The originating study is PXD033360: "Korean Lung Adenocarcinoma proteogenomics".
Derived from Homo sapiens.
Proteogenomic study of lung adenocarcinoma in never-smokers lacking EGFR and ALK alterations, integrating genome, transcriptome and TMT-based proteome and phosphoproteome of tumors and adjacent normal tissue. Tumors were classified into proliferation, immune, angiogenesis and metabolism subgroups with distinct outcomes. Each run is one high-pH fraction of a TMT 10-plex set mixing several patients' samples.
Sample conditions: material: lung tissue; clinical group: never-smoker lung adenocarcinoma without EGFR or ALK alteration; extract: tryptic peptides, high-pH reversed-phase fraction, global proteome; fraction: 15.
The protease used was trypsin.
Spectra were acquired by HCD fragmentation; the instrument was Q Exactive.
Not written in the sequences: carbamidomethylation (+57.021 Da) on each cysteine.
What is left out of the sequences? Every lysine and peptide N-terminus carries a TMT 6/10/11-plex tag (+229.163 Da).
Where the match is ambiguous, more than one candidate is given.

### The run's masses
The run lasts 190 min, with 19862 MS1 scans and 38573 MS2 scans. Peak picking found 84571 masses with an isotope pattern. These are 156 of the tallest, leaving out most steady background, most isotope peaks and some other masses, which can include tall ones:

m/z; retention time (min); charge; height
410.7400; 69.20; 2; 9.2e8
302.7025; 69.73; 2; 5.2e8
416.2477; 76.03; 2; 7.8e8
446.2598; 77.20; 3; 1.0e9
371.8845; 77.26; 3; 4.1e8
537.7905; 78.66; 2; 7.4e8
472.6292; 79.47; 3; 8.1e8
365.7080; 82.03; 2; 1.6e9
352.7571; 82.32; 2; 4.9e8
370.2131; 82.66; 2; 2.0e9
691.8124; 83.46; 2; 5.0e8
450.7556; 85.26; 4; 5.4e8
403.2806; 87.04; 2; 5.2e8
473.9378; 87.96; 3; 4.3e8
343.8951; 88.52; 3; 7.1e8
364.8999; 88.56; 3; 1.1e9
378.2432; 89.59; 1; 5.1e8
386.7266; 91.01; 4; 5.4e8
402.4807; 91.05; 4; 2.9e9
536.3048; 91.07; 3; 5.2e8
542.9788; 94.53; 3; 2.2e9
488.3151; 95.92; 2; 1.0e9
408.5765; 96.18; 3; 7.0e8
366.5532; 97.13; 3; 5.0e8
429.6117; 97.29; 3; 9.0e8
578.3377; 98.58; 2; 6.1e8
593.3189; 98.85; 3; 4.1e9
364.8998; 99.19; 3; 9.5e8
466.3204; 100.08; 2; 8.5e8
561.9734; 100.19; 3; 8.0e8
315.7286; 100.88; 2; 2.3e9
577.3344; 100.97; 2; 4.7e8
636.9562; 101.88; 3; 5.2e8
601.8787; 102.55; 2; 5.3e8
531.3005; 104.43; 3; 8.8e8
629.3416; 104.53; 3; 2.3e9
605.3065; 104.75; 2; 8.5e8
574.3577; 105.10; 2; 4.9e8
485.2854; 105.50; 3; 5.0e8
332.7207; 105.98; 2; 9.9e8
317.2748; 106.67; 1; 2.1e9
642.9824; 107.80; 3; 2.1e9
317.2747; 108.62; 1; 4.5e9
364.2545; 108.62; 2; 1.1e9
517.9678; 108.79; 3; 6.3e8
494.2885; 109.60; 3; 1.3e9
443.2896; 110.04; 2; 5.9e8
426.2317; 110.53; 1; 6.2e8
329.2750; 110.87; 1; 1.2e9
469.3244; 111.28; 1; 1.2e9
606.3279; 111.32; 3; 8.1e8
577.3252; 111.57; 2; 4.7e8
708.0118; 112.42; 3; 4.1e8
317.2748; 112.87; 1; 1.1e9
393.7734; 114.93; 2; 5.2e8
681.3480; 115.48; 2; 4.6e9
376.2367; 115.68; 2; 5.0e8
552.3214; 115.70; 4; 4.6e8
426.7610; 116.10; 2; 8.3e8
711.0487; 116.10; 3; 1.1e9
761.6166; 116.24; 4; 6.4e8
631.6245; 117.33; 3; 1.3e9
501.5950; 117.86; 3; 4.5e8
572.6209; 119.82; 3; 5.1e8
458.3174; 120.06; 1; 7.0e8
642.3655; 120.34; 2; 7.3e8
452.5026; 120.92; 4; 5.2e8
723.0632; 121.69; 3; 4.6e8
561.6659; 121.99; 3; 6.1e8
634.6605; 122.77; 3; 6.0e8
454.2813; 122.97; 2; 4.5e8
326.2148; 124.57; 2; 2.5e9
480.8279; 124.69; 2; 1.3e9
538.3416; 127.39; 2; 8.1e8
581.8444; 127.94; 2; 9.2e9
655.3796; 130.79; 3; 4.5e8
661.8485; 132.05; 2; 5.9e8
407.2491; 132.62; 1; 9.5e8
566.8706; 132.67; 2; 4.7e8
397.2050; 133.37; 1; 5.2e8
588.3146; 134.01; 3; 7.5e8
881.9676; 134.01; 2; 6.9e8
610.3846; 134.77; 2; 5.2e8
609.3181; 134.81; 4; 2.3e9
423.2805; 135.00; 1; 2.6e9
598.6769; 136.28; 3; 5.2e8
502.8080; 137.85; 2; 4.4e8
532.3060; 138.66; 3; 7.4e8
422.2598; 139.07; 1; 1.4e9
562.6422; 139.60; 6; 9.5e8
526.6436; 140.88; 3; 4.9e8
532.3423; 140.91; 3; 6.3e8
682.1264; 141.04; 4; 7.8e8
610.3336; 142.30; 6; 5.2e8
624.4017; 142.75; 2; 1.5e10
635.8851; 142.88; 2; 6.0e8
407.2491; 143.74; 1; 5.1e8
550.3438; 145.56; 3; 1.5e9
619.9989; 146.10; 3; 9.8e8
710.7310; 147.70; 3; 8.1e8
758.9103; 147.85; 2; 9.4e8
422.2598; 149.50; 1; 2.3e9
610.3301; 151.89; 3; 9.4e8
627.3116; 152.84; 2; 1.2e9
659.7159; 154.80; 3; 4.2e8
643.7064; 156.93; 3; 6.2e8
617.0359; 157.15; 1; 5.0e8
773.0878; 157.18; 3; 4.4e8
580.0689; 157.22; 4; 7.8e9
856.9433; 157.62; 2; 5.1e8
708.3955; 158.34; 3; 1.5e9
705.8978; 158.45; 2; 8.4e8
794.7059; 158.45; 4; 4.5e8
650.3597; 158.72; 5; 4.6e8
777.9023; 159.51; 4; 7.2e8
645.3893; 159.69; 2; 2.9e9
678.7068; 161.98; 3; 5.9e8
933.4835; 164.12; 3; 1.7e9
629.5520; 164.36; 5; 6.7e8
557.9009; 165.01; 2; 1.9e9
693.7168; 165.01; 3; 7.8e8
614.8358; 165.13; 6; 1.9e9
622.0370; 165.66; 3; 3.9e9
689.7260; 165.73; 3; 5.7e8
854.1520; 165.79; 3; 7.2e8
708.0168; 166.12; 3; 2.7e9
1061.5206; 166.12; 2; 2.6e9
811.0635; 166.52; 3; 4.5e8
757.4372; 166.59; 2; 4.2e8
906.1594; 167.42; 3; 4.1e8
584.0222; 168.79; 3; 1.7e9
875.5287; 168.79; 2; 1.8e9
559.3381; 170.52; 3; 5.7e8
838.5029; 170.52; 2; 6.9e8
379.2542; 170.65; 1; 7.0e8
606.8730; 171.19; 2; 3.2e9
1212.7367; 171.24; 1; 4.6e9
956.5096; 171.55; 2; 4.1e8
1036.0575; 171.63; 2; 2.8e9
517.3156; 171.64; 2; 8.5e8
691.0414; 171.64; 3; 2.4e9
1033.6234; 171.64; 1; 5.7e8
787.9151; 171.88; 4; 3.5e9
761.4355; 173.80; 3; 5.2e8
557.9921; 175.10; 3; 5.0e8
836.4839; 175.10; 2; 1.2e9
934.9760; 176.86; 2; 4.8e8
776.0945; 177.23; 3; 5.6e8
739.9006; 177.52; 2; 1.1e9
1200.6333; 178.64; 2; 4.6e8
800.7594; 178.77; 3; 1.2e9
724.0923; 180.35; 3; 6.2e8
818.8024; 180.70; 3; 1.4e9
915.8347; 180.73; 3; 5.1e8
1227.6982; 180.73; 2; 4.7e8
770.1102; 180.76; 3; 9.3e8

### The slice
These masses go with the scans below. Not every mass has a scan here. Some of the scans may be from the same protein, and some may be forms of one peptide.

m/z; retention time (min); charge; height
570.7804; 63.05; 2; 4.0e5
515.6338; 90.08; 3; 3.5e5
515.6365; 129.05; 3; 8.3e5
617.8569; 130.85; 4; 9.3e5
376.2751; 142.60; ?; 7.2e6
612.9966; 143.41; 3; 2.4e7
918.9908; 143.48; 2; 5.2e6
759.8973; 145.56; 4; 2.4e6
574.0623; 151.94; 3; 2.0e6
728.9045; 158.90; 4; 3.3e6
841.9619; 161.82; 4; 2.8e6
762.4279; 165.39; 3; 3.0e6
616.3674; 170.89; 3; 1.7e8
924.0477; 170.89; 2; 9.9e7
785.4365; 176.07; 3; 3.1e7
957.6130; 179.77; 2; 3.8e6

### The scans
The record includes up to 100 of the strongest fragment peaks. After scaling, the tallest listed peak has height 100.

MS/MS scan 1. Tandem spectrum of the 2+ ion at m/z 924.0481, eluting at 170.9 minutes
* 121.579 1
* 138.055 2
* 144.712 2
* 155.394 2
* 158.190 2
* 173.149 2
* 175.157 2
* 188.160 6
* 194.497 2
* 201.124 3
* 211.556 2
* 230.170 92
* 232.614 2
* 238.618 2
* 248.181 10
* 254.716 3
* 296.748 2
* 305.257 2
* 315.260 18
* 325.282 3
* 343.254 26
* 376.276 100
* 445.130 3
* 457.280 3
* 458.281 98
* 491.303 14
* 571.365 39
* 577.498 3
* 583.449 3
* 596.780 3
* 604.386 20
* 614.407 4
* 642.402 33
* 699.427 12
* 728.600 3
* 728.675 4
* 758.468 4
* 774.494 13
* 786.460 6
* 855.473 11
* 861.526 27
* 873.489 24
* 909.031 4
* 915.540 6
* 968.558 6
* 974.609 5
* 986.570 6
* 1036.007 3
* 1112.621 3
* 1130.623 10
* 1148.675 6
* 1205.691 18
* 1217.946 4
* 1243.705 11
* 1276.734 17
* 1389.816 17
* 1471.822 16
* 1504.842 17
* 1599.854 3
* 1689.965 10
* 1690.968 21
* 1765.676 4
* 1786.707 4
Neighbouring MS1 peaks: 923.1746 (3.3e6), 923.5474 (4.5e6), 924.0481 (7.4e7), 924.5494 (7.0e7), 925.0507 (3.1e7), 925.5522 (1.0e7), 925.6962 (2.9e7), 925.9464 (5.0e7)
Possible identities: {"IDLAGSSLSGILDK": "99%"}
Source protein: SH3 domain-containing kinase-binding protein 1 (SH3KBP1, Q96B97)
Ion assignments: 201.12: int SL | 230.17: cleaved tag | 315.26: a1 | 343.25: b1 | 376.28: y1 | 458.28: b2 | 491.30: y2 | 571.37: b3 | 604.39: y3 | 614.41: a4 | 642.40: b4 | 699.43: b5 | 774.49: y5 | 786.46: b6 | 855.47: b7-H2O | 861.53: y6 | 873.49: b7 | 915.54: parent-NH3++ | 968.56: b8-H2O | 974.61: y7 | 986.57: b8 | 1112.62: b10-H2O | 1130.62: b10 | 1148.68: y9 | 1205.69: y10 | 1243.71: b11 | 1276.73: y11 | 1389.82: y12 | 1471.82: b13 | 1504.84: y13

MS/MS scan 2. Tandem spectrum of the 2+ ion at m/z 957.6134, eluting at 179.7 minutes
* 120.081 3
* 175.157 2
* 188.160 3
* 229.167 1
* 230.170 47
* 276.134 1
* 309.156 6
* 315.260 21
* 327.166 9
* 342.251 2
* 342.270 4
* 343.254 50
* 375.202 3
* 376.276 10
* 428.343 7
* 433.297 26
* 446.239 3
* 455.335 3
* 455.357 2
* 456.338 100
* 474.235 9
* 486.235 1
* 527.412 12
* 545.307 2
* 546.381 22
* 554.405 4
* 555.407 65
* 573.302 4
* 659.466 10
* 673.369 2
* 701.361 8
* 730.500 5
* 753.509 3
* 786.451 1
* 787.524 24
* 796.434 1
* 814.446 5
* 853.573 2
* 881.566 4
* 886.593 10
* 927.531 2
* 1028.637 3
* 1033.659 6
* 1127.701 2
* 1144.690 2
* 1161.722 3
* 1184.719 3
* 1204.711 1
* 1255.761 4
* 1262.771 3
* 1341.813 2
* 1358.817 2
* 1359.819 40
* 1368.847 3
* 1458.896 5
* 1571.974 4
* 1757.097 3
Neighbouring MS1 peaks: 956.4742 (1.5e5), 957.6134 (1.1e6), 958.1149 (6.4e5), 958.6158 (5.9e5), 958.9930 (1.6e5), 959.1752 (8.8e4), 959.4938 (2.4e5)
Possible identities: {"ILVPTQFVGAIIGK": "60%", "LLVPTQFVGAIIGK": "40%"}
These differ only by I and L, which have the same mass.
Source protein: Insulin-like growth factor 2 mRNA-binding protein 2 (IGF2BP2, Q9Y6M1) (or a close relative)
Ion assignments, assuming the first: 120.08: F immonium | 230.17: cleaved tag | 276.13: int QF | 309.16: int PTQ-H2O | 315.26: a1 | 327.17: int PTQ | 343.25: b1 | 375.20: int QFV | 376.28: y1 | 428.34: a2 | 433.30: y2 | 456.34: b2 | 474.24: int PTQF | 527.41: a3 | 546.38: y3 | 555.41: b3 | 573.30: int PTQFV | 659.47: y4 | 730.50: y5 | 753.51: b5 | 787.52: y6 | 853.57: a6 | 881.57: b6 | 886.59: y7 | 1028.64: b7 | 1033.66: y8 | 1127.70: b8 | 1144.69: y9-NH3 | 1161.72: y9 | 1184.72: b9 | 1255.76: b10 | 1262.77: y10 | 1341.81: y11-H2O | 1359.82: y11 | 1368.85: b11 | 1458.90: y12 | 1571.97: y13

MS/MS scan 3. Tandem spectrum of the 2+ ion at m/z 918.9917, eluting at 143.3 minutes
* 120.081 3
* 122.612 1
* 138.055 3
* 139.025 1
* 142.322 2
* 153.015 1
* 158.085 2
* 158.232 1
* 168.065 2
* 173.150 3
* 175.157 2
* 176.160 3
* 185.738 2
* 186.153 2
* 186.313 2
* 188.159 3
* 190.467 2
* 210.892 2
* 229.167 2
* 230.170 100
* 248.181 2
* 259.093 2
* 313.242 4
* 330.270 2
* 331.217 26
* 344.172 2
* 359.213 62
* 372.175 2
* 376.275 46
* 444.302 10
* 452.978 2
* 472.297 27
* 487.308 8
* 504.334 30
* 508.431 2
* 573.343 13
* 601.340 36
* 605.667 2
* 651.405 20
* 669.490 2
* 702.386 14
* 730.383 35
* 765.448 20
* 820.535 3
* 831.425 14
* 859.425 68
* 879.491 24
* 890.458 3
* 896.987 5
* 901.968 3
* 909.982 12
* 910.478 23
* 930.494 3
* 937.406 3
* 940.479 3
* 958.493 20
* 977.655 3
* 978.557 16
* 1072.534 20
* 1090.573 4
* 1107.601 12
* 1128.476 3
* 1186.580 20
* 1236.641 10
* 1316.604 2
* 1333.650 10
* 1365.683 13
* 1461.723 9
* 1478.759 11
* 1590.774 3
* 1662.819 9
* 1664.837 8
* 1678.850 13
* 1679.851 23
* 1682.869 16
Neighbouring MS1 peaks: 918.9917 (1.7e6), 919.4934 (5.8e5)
Possible identities: {"ELEEEVNNFQK": "99%"}
Source protein: Septin-11 (SEPTIN11, Q9NVA2)
Ion assignments: 120.08: F immonium | 230.17: cleaved tag | 259.09: int EE | 331.22: a1 | 359.21: b1 | 372.18: int LEE | 376.28: y1 | 444.30: a2 | 472.30: b2 | 487.31: y2-NH3 | 504.33: y2 | 573.34: a3 | 601.34: b3 | 651.41: y3 | 702.39: a4 | 730.38: b4 | 765.45: y4 | 831.43: a5 | 859.43: b5 | 879.49: y5 | 909.98: parent-H2O++ | 910.48: parent-NH3++ | 930.49: a6 | 940.48: b6-H2O | 958.49: b6 | 978.56: y6 | 1072.53: b7 | 1090.57: y7-NH3 | 1107.60: y7 | 1186.58: b8 | 1236.64: y8 | 1333.65: b9 | 1365.68: y9 | 1478.76: y10

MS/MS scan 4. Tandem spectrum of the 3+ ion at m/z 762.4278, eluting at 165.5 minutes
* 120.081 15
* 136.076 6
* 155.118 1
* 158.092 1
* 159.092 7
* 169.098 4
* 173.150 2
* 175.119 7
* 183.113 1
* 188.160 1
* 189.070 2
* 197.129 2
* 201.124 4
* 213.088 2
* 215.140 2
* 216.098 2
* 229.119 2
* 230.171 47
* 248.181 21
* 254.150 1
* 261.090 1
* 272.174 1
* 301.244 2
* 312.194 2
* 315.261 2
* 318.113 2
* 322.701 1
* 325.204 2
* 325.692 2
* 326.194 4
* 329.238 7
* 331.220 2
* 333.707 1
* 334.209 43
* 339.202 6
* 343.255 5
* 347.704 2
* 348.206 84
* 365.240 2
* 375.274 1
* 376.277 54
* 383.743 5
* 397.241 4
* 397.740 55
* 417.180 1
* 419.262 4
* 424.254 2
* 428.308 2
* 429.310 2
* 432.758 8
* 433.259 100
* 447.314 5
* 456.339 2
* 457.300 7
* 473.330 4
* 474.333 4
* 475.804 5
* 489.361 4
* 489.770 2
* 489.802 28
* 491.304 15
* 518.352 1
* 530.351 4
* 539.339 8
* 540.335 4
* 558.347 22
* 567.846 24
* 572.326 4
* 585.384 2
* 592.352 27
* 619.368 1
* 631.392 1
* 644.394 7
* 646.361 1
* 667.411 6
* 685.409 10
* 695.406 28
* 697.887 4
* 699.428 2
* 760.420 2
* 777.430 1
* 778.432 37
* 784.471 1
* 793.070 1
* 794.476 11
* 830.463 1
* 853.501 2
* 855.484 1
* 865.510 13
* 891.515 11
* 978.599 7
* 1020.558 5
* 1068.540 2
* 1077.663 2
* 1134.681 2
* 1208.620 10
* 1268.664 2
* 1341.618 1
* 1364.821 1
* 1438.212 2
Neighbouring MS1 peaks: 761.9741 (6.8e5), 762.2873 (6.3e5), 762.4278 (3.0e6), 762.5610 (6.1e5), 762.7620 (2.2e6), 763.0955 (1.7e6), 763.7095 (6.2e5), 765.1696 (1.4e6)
Possible identities: {"LNTHVALVGMEIWTDK": "99%"}
Source protein: Disintegrin and metalloproteinase domain-containing protein 28 (ADAM28, Q9UKQ2)
Ion assignments: 159.09: W immonium | 189.07: int GM | 216.10: int NT | 230.17: cleaved tag | 261.09: int ME | 315.26: a1 | 318.11: int GME | 339.20: b4-H2O++ | 343.26: b1 | 348.21: b4++ | 376.28: y1 | 397.74: b5++ | 417.18: int VGME | 424.25: b6-H2O++ | 433.26: b6++ | 457.30: b2 | 489.80: b7++ | 491.30: y2 | 530.35: a3 | 539.34: b8++ | 540.34: b3-H2O | 558.35: b3 | 567.85: b9++ | 592.35: y3 | 667.41: a4 | 695.41: b4 | 697.89: b11++ | 760.42: y4-H2O | 778.43: y4 | 794.48: b5 | 865.51: b6 | 891.52: y5 | 978.60: b7 | 1020.56: y6 | 1077.66: b8 | 1134.68: b9 | 1208.62: y8

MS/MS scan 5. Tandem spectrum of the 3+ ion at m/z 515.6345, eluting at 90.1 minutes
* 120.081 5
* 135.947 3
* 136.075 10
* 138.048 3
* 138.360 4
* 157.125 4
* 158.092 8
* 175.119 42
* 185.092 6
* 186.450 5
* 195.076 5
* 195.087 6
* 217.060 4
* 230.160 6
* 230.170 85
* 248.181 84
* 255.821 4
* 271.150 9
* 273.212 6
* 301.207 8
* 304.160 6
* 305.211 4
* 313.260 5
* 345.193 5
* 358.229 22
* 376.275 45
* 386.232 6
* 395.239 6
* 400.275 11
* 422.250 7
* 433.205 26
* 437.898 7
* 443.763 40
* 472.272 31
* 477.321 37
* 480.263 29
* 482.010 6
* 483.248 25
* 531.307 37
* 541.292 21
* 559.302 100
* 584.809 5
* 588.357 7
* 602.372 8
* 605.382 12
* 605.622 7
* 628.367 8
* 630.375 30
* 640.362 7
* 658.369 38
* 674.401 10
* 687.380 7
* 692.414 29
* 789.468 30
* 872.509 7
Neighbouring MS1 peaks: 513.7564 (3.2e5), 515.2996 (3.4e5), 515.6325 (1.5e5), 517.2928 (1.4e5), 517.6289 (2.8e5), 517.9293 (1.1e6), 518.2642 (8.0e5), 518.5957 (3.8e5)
Possible identities: unidentified

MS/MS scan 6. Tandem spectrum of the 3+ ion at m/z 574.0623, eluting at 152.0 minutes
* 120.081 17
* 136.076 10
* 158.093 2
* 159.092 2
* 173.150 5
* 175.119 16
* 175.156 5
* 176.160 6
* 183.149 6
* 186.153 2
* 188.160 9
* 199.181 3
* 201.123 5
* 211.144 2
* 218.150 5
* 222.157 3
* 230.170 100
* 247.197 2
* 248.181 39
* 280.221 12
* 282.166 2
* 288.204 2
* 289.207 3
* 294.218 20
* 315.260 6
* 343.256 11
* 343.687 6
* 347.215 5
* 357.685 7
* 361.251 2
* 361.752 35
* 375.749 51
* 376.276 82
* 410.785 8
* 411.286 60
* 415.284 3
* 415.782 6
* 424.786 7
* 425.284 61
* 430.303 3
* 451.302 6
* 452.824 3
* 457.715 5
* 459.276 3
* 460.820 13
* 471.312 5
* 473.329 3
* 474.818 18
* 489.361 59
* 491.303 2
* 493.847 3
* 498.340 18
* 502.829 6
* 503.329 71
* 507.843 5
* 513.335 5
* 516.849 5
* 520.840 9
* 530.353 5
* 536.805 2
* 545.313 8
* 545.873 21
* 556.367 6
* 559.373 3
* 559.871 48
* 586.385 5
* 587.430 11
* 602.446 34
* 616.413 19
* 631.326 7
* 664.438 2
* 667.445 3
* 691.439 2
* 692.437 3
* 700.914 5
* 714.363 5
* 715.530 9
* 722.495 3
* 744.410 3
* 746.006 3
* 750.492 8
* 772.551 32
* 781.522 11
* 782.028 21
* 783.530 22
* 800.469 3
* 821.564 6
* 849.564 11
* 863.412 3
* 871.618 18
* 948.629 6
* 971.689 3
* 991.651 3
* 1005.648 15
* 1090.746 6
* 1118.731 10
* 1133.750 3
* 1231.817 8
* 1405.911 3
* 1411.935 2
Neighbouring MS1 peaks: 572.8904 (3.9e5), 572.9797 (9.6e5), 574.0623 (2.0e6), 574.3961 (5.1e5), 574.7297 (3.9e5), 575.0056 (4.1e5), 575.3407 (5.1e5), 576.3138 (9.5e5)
Possible identities: {"KYVVGLIIK": "99%"}
Source protein: Exportin-1 (XPO1, O14980)
Ion assignments: 136.08: Y immonium | 230.17: cleaved tag | 294.22: b1++ | 375.75: b2++ | 376.28: y1 | 425.28: b3++ | 474.82: b4++ | 489.36: y2 | 503.33: b5++ | 559.87: b6++ | 587.43: b1 | 602.45: y3 | 616.41: b7++ | 664.44: b8-NH3++ | 715.53: y4 | 722.50: a2 | 750.49: b2 | 772.55: y5 | 821.56: a3 | 849.56: b3 | 871.62: y6 | 948.63: b4 | 1005.65: b5 | 1090.75: a6 | 1118.73: b6 | 1133.75: y8 | 1231.82: b7

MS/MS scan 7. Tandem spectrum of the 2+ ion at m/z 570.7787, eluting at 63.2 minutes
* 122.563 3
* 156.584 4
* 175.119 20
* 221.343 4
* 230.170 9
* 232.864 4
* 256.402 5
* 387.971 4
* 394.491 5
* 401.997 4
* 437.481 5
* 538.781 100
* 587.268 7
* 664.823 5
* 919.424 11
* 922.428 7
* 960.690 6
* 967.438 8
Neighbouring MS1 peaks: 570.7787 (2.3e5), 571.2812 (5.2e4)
Possible identities: unknown

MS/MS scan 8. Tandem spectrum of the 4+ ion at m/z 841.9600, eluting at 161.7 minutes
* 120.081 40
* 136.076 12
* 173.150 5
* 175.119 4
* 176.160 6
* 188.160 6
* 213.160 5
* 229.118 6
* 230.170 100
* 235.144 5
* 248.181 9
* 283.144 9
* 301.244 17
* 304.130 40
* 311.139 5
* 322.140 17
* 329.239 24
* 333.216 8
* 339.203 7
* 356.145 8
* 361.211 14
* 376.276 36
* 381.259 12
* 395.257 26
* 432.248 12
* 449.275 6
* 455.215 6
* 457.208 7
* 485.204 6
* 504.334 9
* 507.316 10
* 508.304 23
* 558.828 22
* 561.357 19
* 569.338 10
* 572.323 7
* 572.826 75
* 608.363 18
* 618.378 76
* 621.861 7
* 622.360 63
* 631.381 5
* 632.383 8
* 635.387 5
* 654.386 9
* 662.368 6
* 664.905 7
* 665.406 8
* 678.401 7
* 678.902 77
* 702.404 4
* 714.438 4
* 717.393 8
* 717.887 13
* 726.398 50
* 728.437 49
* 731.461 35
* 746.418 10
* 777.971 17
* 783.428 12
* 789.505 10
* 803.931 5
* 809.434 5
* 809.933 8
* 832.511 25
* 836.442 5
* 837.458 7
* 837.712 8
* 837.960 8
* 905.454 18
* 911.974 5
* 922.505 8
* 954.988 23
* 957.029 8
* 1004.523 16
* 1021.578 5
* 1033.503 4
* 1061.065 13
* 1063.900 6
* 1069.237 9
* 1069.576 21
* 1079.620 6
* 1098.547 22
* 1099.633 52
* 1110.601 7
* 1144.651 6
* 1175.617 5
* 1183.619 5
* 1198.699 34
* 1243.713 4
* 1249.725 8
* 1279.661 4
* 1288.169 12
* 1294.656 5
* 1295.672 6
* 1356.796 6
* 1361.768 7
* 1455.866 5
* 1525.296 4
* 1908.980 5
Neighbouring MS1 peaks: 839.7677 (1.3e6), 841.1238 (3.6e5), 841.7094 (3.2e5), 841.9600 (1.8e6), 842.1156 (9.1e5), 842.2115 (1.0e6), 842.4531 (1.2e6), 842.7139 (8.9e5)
Possible identities: {"MAKPEEVLVVENDQGEVVREFMK picked at isotope +1": "99%"}
Source protein: Exportin-1 (XPO1, O14980)
Ion assignments: 120.08: F immonium | 213.16: int VL | 229.12: int EV | 230.17: cleaved tag | 333.22: a1 | 356.15: int PEE | 361.21: b1 | 376.28: y1 | 395.26: b3++ | 432.25: b2 | 455.22: int PEEV | 507.32: y2 | 508.30: b5++ | 569.34: y7++ | 572.83: b6++ | 622.36: b7++ | 654.39: y3 | 662.37: y9++ | 678.90: b8++ | 717.39: y10-H2O++ | 717.89: y10-NH3++ | 726.40: y10++ | 728.44: b9++ | 777.97: b10++ | 783.43: y4 | 789.51: b3 | 837.46: parent-NH3++++ | 837.71: parent-NH3++++ isotope | 837.96: parent-NH3++++ 2nd isotope | 905.45: y13++ | 922.51: y5-NH3 | 954.99: y14++ | 957.03: b13++ | 1004.52: y15++ | 1021.58: y6-NH3 | 1061.07: y16++ | 1110.60: y17++ | 1144.65: b6 | 1243.71: b7 | 1279.66: y20-NH3++ | 1288.17: y20++ | 1356.80: b8 | 1455.87: b9 | 1908.98: y14

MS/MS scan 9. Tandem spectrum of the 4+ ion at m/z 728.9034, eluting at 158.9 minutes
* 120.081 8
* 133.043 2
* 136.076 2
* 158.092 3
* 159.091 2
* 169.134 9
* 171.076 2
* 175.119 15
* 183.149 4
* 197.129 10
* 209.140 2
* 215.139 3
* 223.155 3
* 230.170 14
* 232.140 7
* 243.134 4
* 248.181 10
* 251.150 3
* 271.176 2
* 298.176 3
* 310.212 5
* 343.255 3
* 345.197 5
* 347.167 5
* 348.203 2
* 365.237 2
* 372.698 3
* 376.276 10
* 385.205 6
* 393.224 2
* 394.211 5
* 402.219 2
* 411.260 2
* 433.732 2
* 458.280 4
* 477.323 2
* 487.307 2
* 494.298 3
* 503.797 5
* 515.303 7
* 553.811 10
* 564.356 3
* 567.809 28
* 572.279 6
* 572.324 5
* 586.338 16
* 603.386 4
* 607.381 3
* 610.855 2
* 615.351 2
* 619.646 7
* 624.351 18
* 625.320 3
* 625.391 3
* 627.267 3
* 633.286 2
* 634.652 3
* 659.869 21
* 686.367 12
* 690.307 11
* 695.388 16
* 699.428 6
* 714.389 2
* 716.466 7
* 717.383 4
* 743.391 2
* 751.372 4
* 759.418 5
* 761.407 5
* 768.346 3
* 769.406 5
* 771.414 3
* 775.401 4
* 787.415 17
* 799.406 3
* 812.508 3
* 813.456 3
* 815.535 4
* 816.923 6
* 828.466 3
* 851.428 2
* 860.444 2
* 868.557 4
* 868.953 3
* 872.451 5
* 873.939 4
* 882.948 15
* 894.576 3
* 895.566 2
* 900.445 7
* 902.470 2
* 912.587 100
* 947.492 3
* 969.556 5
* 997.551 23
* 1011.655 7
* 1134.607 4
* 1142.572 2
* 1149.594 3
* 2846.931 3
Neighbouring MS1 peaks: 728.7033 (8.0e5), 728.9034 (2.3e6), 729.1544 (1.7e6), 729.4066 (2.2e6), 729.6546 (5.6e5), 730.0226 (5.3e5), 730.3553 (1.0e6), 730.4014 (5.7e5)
Possible identities: {"DGLGNTPLHLAACTNHVPVITTLLR": "99%"}
Source protein: Ankyrin repeat domain-containing protein 54 (ANKRD54, Q6NXT1)
Ion assignments: 133.04: C(cam) immonium | 158.09: y1-NH3 | 169.13: int VP-CO | 175.12: y1 | 197.13: int VP | 215.14: int IT | 223.16: int LH-CO | 230.17: cleaved tag | 251.15: int LH | 271.18: y2-NH3 | 310.21: int PVI | 345.20: b1 | 348.20: int PLH | 393.22: int HLAA | 402.22: b2 | 411.26: int PVIT | 487.31: a3 | 515.30: b3 | 567.81: b9++ | 572.32: b4 | 603.39: y5 | 615.35: b10-H2O++ | 624.35: b10++ | 625.39: int PVITTL | 634.65: b16+++ | 659.87: b11++ | 686.37: b5 | 695.39: b12++ | 716.47: y6 | 759.42: a6 | 769.41: b6-H2O | 775.40: b13++ | 787.42: b6 | 815.54: y7 | 816.92: b14-H2O++ | 873.94: b15-H2O++ | 882.95: b15++ | 894.58: y8-H2O | 895.57: y8-NH3 | 912.59: y8 | 969.56: a8 | 997.55: b8 | 1011.66: y9 | 1134.61: b9

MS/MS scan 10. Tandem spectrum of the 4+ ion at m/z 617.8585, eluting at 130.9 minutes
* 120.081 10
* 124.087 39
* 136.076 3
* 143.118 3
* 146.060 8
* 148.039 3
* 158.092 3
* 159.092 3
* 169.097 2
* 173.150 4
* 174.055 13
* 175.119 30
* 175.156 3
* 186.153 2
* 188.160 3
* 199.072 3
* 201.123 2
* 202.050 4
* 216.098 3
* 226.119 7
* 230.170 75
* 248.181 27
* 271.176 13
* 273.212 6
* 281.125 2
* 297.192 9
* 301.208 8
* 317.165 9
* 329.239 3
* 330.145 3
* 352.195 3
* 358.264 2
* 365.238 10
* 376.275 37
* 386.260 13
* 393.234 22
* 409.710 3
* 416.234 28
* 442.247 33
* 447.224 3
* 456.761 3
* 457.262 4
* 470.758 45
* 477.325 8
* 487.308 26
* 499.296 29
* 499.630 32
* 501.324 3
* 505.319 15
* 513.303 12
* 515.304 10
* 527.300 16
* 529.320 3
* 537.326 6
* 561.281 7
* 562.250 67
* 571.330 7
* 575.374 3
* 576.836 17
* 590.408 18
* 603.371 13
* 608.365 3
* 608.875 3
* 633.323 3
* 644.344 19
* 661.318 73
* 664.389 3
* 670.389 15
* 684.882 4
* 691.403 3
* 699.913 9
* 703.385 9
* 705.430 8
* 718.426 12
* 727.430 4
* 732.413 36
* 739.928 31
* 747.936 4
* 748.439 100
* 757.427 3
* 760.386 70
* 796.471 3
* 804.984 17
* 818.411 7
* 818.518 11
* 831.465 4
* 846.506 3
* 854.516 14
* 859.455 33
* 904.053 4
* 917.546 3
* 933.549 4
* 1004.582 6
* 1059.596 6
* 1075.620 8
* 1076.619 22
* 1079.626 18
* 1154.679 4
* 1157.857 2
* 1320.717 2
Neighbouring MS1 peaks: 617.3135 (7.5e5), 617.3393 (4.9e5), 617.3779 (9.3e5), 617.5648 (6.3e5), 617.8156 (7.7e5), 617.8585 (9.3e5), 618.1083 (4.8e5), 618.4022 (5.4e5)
Possible identities: {"GCDVVVIPAGVPRKPGMTR picked at isotope +1": "99%"}
Source protein: Malate dehydrogenase, mitochondrial (MDH2, P40926)
Ion assignments: 158.09: y1-NH3 | 175.12: y1 | 226.12: int PAG | 230.17: cleaved tag | 447.22: b2 | 499.30: y12+++ | 499.63: y12+++ isotope | 561.28: y5 | 562.25: b3 | 633.32: a4 | 661.32: b4 | 664.39: y10++ | 691.40: y11-NH3++ | 699.91: y11++ | 739.93: y12-NH3++ | 748.44: y12++ | 760.39: b5 | 796.47: y13-NH3++ | 804.98: y13++ | 831.47: a6 | 854.52: y14++ | 859.46: b6 | 904.05: y15++

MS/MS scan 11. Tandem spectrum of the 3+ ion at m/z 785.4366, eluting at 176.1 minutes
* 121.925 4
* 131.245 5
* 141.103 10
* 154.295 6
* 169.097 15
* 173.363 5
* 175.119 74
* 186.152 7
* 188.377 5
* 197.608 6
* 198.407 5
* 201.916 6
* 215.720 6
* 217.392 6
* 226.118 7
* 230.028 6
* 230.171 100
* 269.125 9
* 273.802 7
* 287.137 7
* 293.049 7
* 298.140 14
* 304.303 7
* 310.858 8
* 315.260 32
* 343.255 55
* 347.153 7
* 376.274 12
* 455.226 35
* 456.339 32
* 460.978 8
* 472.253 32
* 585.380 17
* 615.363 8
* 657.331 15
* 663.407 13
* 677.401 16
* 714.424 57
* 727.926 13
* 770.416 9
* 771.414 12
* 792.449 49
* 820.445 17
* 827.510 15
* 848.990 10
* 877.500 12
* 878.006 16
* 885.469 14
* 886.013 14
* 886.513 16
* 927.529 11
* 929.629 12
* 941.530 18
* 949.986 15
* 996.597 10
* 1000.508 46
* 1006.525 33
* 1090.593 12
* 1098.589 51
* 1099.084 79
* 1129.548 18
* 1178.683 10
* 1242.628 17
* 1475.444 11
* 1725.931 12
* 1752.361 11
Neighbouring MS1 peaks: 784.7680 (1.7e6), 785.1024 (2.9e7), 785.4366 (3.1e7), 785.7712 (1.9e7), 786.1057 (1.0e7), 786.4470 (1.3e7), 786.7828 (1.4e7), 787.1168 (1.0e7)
Possible identities: {"LLEELQRLETELGQPAER picked at isotope +1": "99%"}
Source protein: Myotubularin-related protein 5 (SBF1, O95248)
Ion assignments: 141.10: int PA-CO | 169.10: int PA | 175.12: y1 | 226.12: int QP | 230.17: cleaved tag | 287.14: y2-NH3 | 298.14: int PAE | 315.26: a1 | 343.26: b1 | 455.23: y4-NH3 | 456.34: b2 | 472.25: y4 | 585.38: b3 | 657.33: y6 | 677.40: b9++ | 714.42: b4 | 727.93: b10++ | 770.42: y7 | 771.41: y7 isotope | 792.45: b11++ | 820.45: y14++ | 827.51: b5 | 848.99: b12++ | 877.50: b13++ | 878.01: b13++ isotope | 941.53: b14++ | 1000.51: y9 | 1129.55: y10 | 1242.63: y11

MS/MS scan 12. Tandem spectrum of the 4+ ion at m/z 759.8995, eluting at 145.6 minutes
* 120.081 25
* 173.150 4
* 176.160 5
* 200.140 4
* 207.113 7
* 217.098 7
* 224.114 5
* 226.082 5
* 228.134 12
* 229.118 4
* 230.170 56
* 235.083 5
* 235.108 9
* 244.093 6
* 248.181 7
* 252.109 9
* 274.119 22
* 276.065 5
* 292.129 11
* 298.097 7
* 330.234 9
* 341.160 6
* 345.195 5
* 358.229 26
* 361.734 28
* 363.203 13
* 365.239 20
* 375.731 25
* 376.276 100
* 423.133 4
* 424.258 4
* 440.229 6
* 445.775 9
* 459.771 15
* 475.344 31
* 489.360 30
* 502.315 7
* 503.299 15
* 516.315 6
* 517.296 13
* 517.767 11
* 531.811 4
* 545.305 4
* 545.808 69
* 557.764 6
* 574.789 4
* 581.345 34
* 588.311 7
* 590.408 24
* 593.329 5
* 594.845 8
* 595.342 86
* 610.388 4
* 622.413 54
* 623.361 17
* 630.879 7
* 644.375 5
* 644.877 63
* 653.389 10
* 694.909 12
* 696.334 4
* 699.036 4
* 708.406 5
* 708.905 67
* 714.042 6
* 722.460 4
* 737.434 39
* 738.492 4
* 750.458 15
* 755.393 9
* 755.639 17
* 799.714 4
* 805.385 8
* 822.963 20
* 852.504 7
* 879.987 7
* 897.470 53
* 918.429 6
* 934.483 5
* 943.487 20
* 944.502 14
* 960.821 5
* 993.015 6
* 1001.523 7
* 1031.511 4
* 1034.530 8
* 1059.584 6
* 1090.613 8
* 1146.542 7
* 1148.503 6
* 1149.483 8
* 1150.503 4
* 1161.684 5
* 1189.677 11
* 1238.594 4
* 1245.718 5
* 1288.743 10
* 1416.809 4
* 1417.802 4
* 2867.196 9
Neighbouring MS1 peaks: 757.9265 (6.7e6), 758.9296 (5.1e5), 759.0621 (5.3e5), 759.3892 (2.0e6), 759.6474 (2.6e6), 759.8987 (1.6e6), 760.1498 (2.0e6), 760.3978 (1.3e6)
Possible identities: {"ARQYPWGVVQVENENHCDFVK picked at isotope +3": "85%"}
Source protein: Septin-11 (SEPTIN11, Q9NVA2) (or a close relative)
Ion assignments: 120.08: F immonium | 230.17: cleaved tag | 341.16: int PWG | 376.28: y1 | 423.13: int CDF | 440.23: y5-H2O++ | 475.34: y2 | 517.77: y6++ | 574.79: y7++ | 622.41: y3 | 696.33: y9++ | 737.43: y4 | 897.47: y5 | 934.48: b14-H2O++ | 943.49: b14++ | 1034.53: y6

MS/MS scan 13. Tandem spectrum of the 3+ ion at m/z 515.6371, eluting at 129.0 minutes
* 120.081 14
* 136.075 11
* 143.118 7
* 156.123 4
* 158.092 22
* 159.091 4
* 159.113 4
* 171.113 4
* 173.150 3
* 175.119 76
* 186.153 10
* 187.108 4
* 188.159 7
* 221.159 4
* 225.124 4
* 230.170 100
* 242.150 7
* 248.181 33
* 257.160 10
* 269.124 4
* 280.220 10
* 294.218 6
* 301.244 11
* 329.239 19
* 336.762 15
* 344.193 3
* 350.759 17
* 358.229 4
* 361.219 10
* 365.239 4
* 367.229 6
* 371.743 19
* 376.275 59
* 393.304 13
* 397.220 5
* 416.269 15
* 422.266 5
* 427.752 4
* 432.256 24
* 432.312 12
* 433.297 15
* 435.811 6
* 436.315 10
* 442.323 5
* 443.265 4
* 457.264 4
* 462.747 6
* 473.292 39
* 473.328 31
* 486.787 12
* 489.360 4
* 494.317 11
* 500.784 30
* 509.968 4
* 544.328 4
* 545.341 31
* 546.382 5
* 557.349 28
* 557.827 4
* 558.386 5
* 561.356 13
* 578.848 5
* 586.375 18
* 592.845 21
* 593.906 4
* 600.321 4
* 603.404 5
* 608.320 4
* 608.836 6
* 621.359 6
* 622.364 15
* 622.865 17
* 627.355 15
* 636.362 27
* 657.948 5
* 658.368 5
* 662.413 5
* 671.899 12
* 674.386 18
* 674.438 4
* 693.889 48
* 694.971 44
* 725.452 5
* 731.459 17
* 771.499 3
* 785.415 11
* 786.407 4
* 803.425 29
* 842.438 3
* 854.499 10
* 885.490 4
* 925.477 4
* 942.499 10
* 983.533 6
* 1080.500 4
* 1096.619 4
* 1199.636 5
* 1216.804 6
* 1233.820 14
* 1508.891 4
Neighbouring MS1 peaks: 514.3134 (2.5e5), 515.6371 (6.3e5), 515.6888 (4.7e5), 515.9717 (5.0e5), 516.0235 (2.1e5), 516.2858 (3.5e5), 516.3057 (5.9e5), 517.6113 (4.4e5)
Possible identities: {"VSGLREELASVR": "99%"}
Source protein: Ciliary rootlet coiled-coil protein 2 (CROCC2, H7BZ55)
Ion assignments: 158.09: y1-NH3 | 175.12: y1 | 230.17: cleaved tag | 257.16: y2-NH3 | 301.24: a1 | 329.24: b1 | 344.19: y3-NH3 | 361.22: y3 | 371.74: b5++ | 416.27: b2 | 427.75: b6-NH3++ | 432.26: y4 | 473.29: b3 | 500.78: b7++ | 545.34: y5 | 586.38: b4 | 592.85: b9++ | 600.32: y11-NH3++ | 608.84: y11++ | 627.36: b10-H2O++ | 636.36: b10++ | 674.39: y6 | 725.45: b5-NH3 | 785.42: y7-H2O | 803.43: y7 | 854.50: b6-NH3 | 942.50: y8-NH3 | 983.53: b7-NH3 | 1096.62: b8-NH3 | 1199.64: y11-NH3

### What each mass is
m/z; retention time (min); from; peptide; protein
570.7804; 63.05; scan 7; unknown; -
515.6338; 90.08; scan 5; unknown; -
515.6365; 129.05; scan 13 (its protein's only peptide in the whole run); VSGLREELASVR; CROCC2 (rests on one peptide)
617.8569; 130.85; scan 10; GCDVVVIPAGVPRKPGMTR picked at isotope +1; MDH2
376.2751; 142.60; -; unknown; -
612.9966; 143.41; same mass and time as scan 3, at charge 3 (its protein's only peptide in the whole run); ELEEEVNNFQK; SEPTIN11 (rests on one peptide)
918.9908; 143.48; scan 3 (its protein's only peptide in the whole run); ELEEEVNNFQK; SEPTIN11 (rests on one peptide)
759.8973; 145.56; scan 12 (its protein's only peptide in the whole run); ARQYPWGVVQVENENHCDFVK picked at isotope +3; SEPTIN11 (or a close relative) (rests on one peptide)
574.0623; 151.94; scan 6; KYVVGLIIK; XPO1
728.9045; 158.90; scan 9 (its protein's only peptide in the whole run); DGLGNTPLHLAACTNHVPVITTLLR; ANKRD54 (rests on one peptide)
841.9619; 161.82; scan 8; MAKPEEVLVVENDQGEVVREFMK picked at isotope +1; XPO1
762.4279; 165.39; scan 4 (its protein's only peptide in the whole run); LNTHVALVGMEIWTDK; ADAM28 (rests on one peptide)
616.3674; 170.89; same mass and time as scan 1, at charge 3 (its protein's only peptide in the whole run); IDLAGSSLSGILDK; SH3KBP1 (rests on one peptide)
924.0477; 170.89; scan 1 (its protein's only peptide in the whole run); IDLAGSSLSGILDK; SH3KBP1 (rests on one peptide)
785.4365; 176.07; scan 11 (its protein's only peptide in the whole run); LLEELQRLETELGQPAER picked at isotope +1; SBF1 (rests on one peptide)
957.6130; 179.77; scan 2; ILVPTQFVGAIIGK (I or L uncertain); IGF2BP2 (or a close relative)

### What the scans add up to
- Scans 3 and 12: 2 peptides of Septin-11 (SEPTIN11, Q9NVA2). These scans cover residues 252-272 and 387-397 of its 429 residues. 1 of the peptides could also come from a close relative.
- Scans 6 and 8: 2 peptides of Exportin-1 (XPO1, O14980). These scans cover residues 104-112 and 424-446 of its 1071 residues.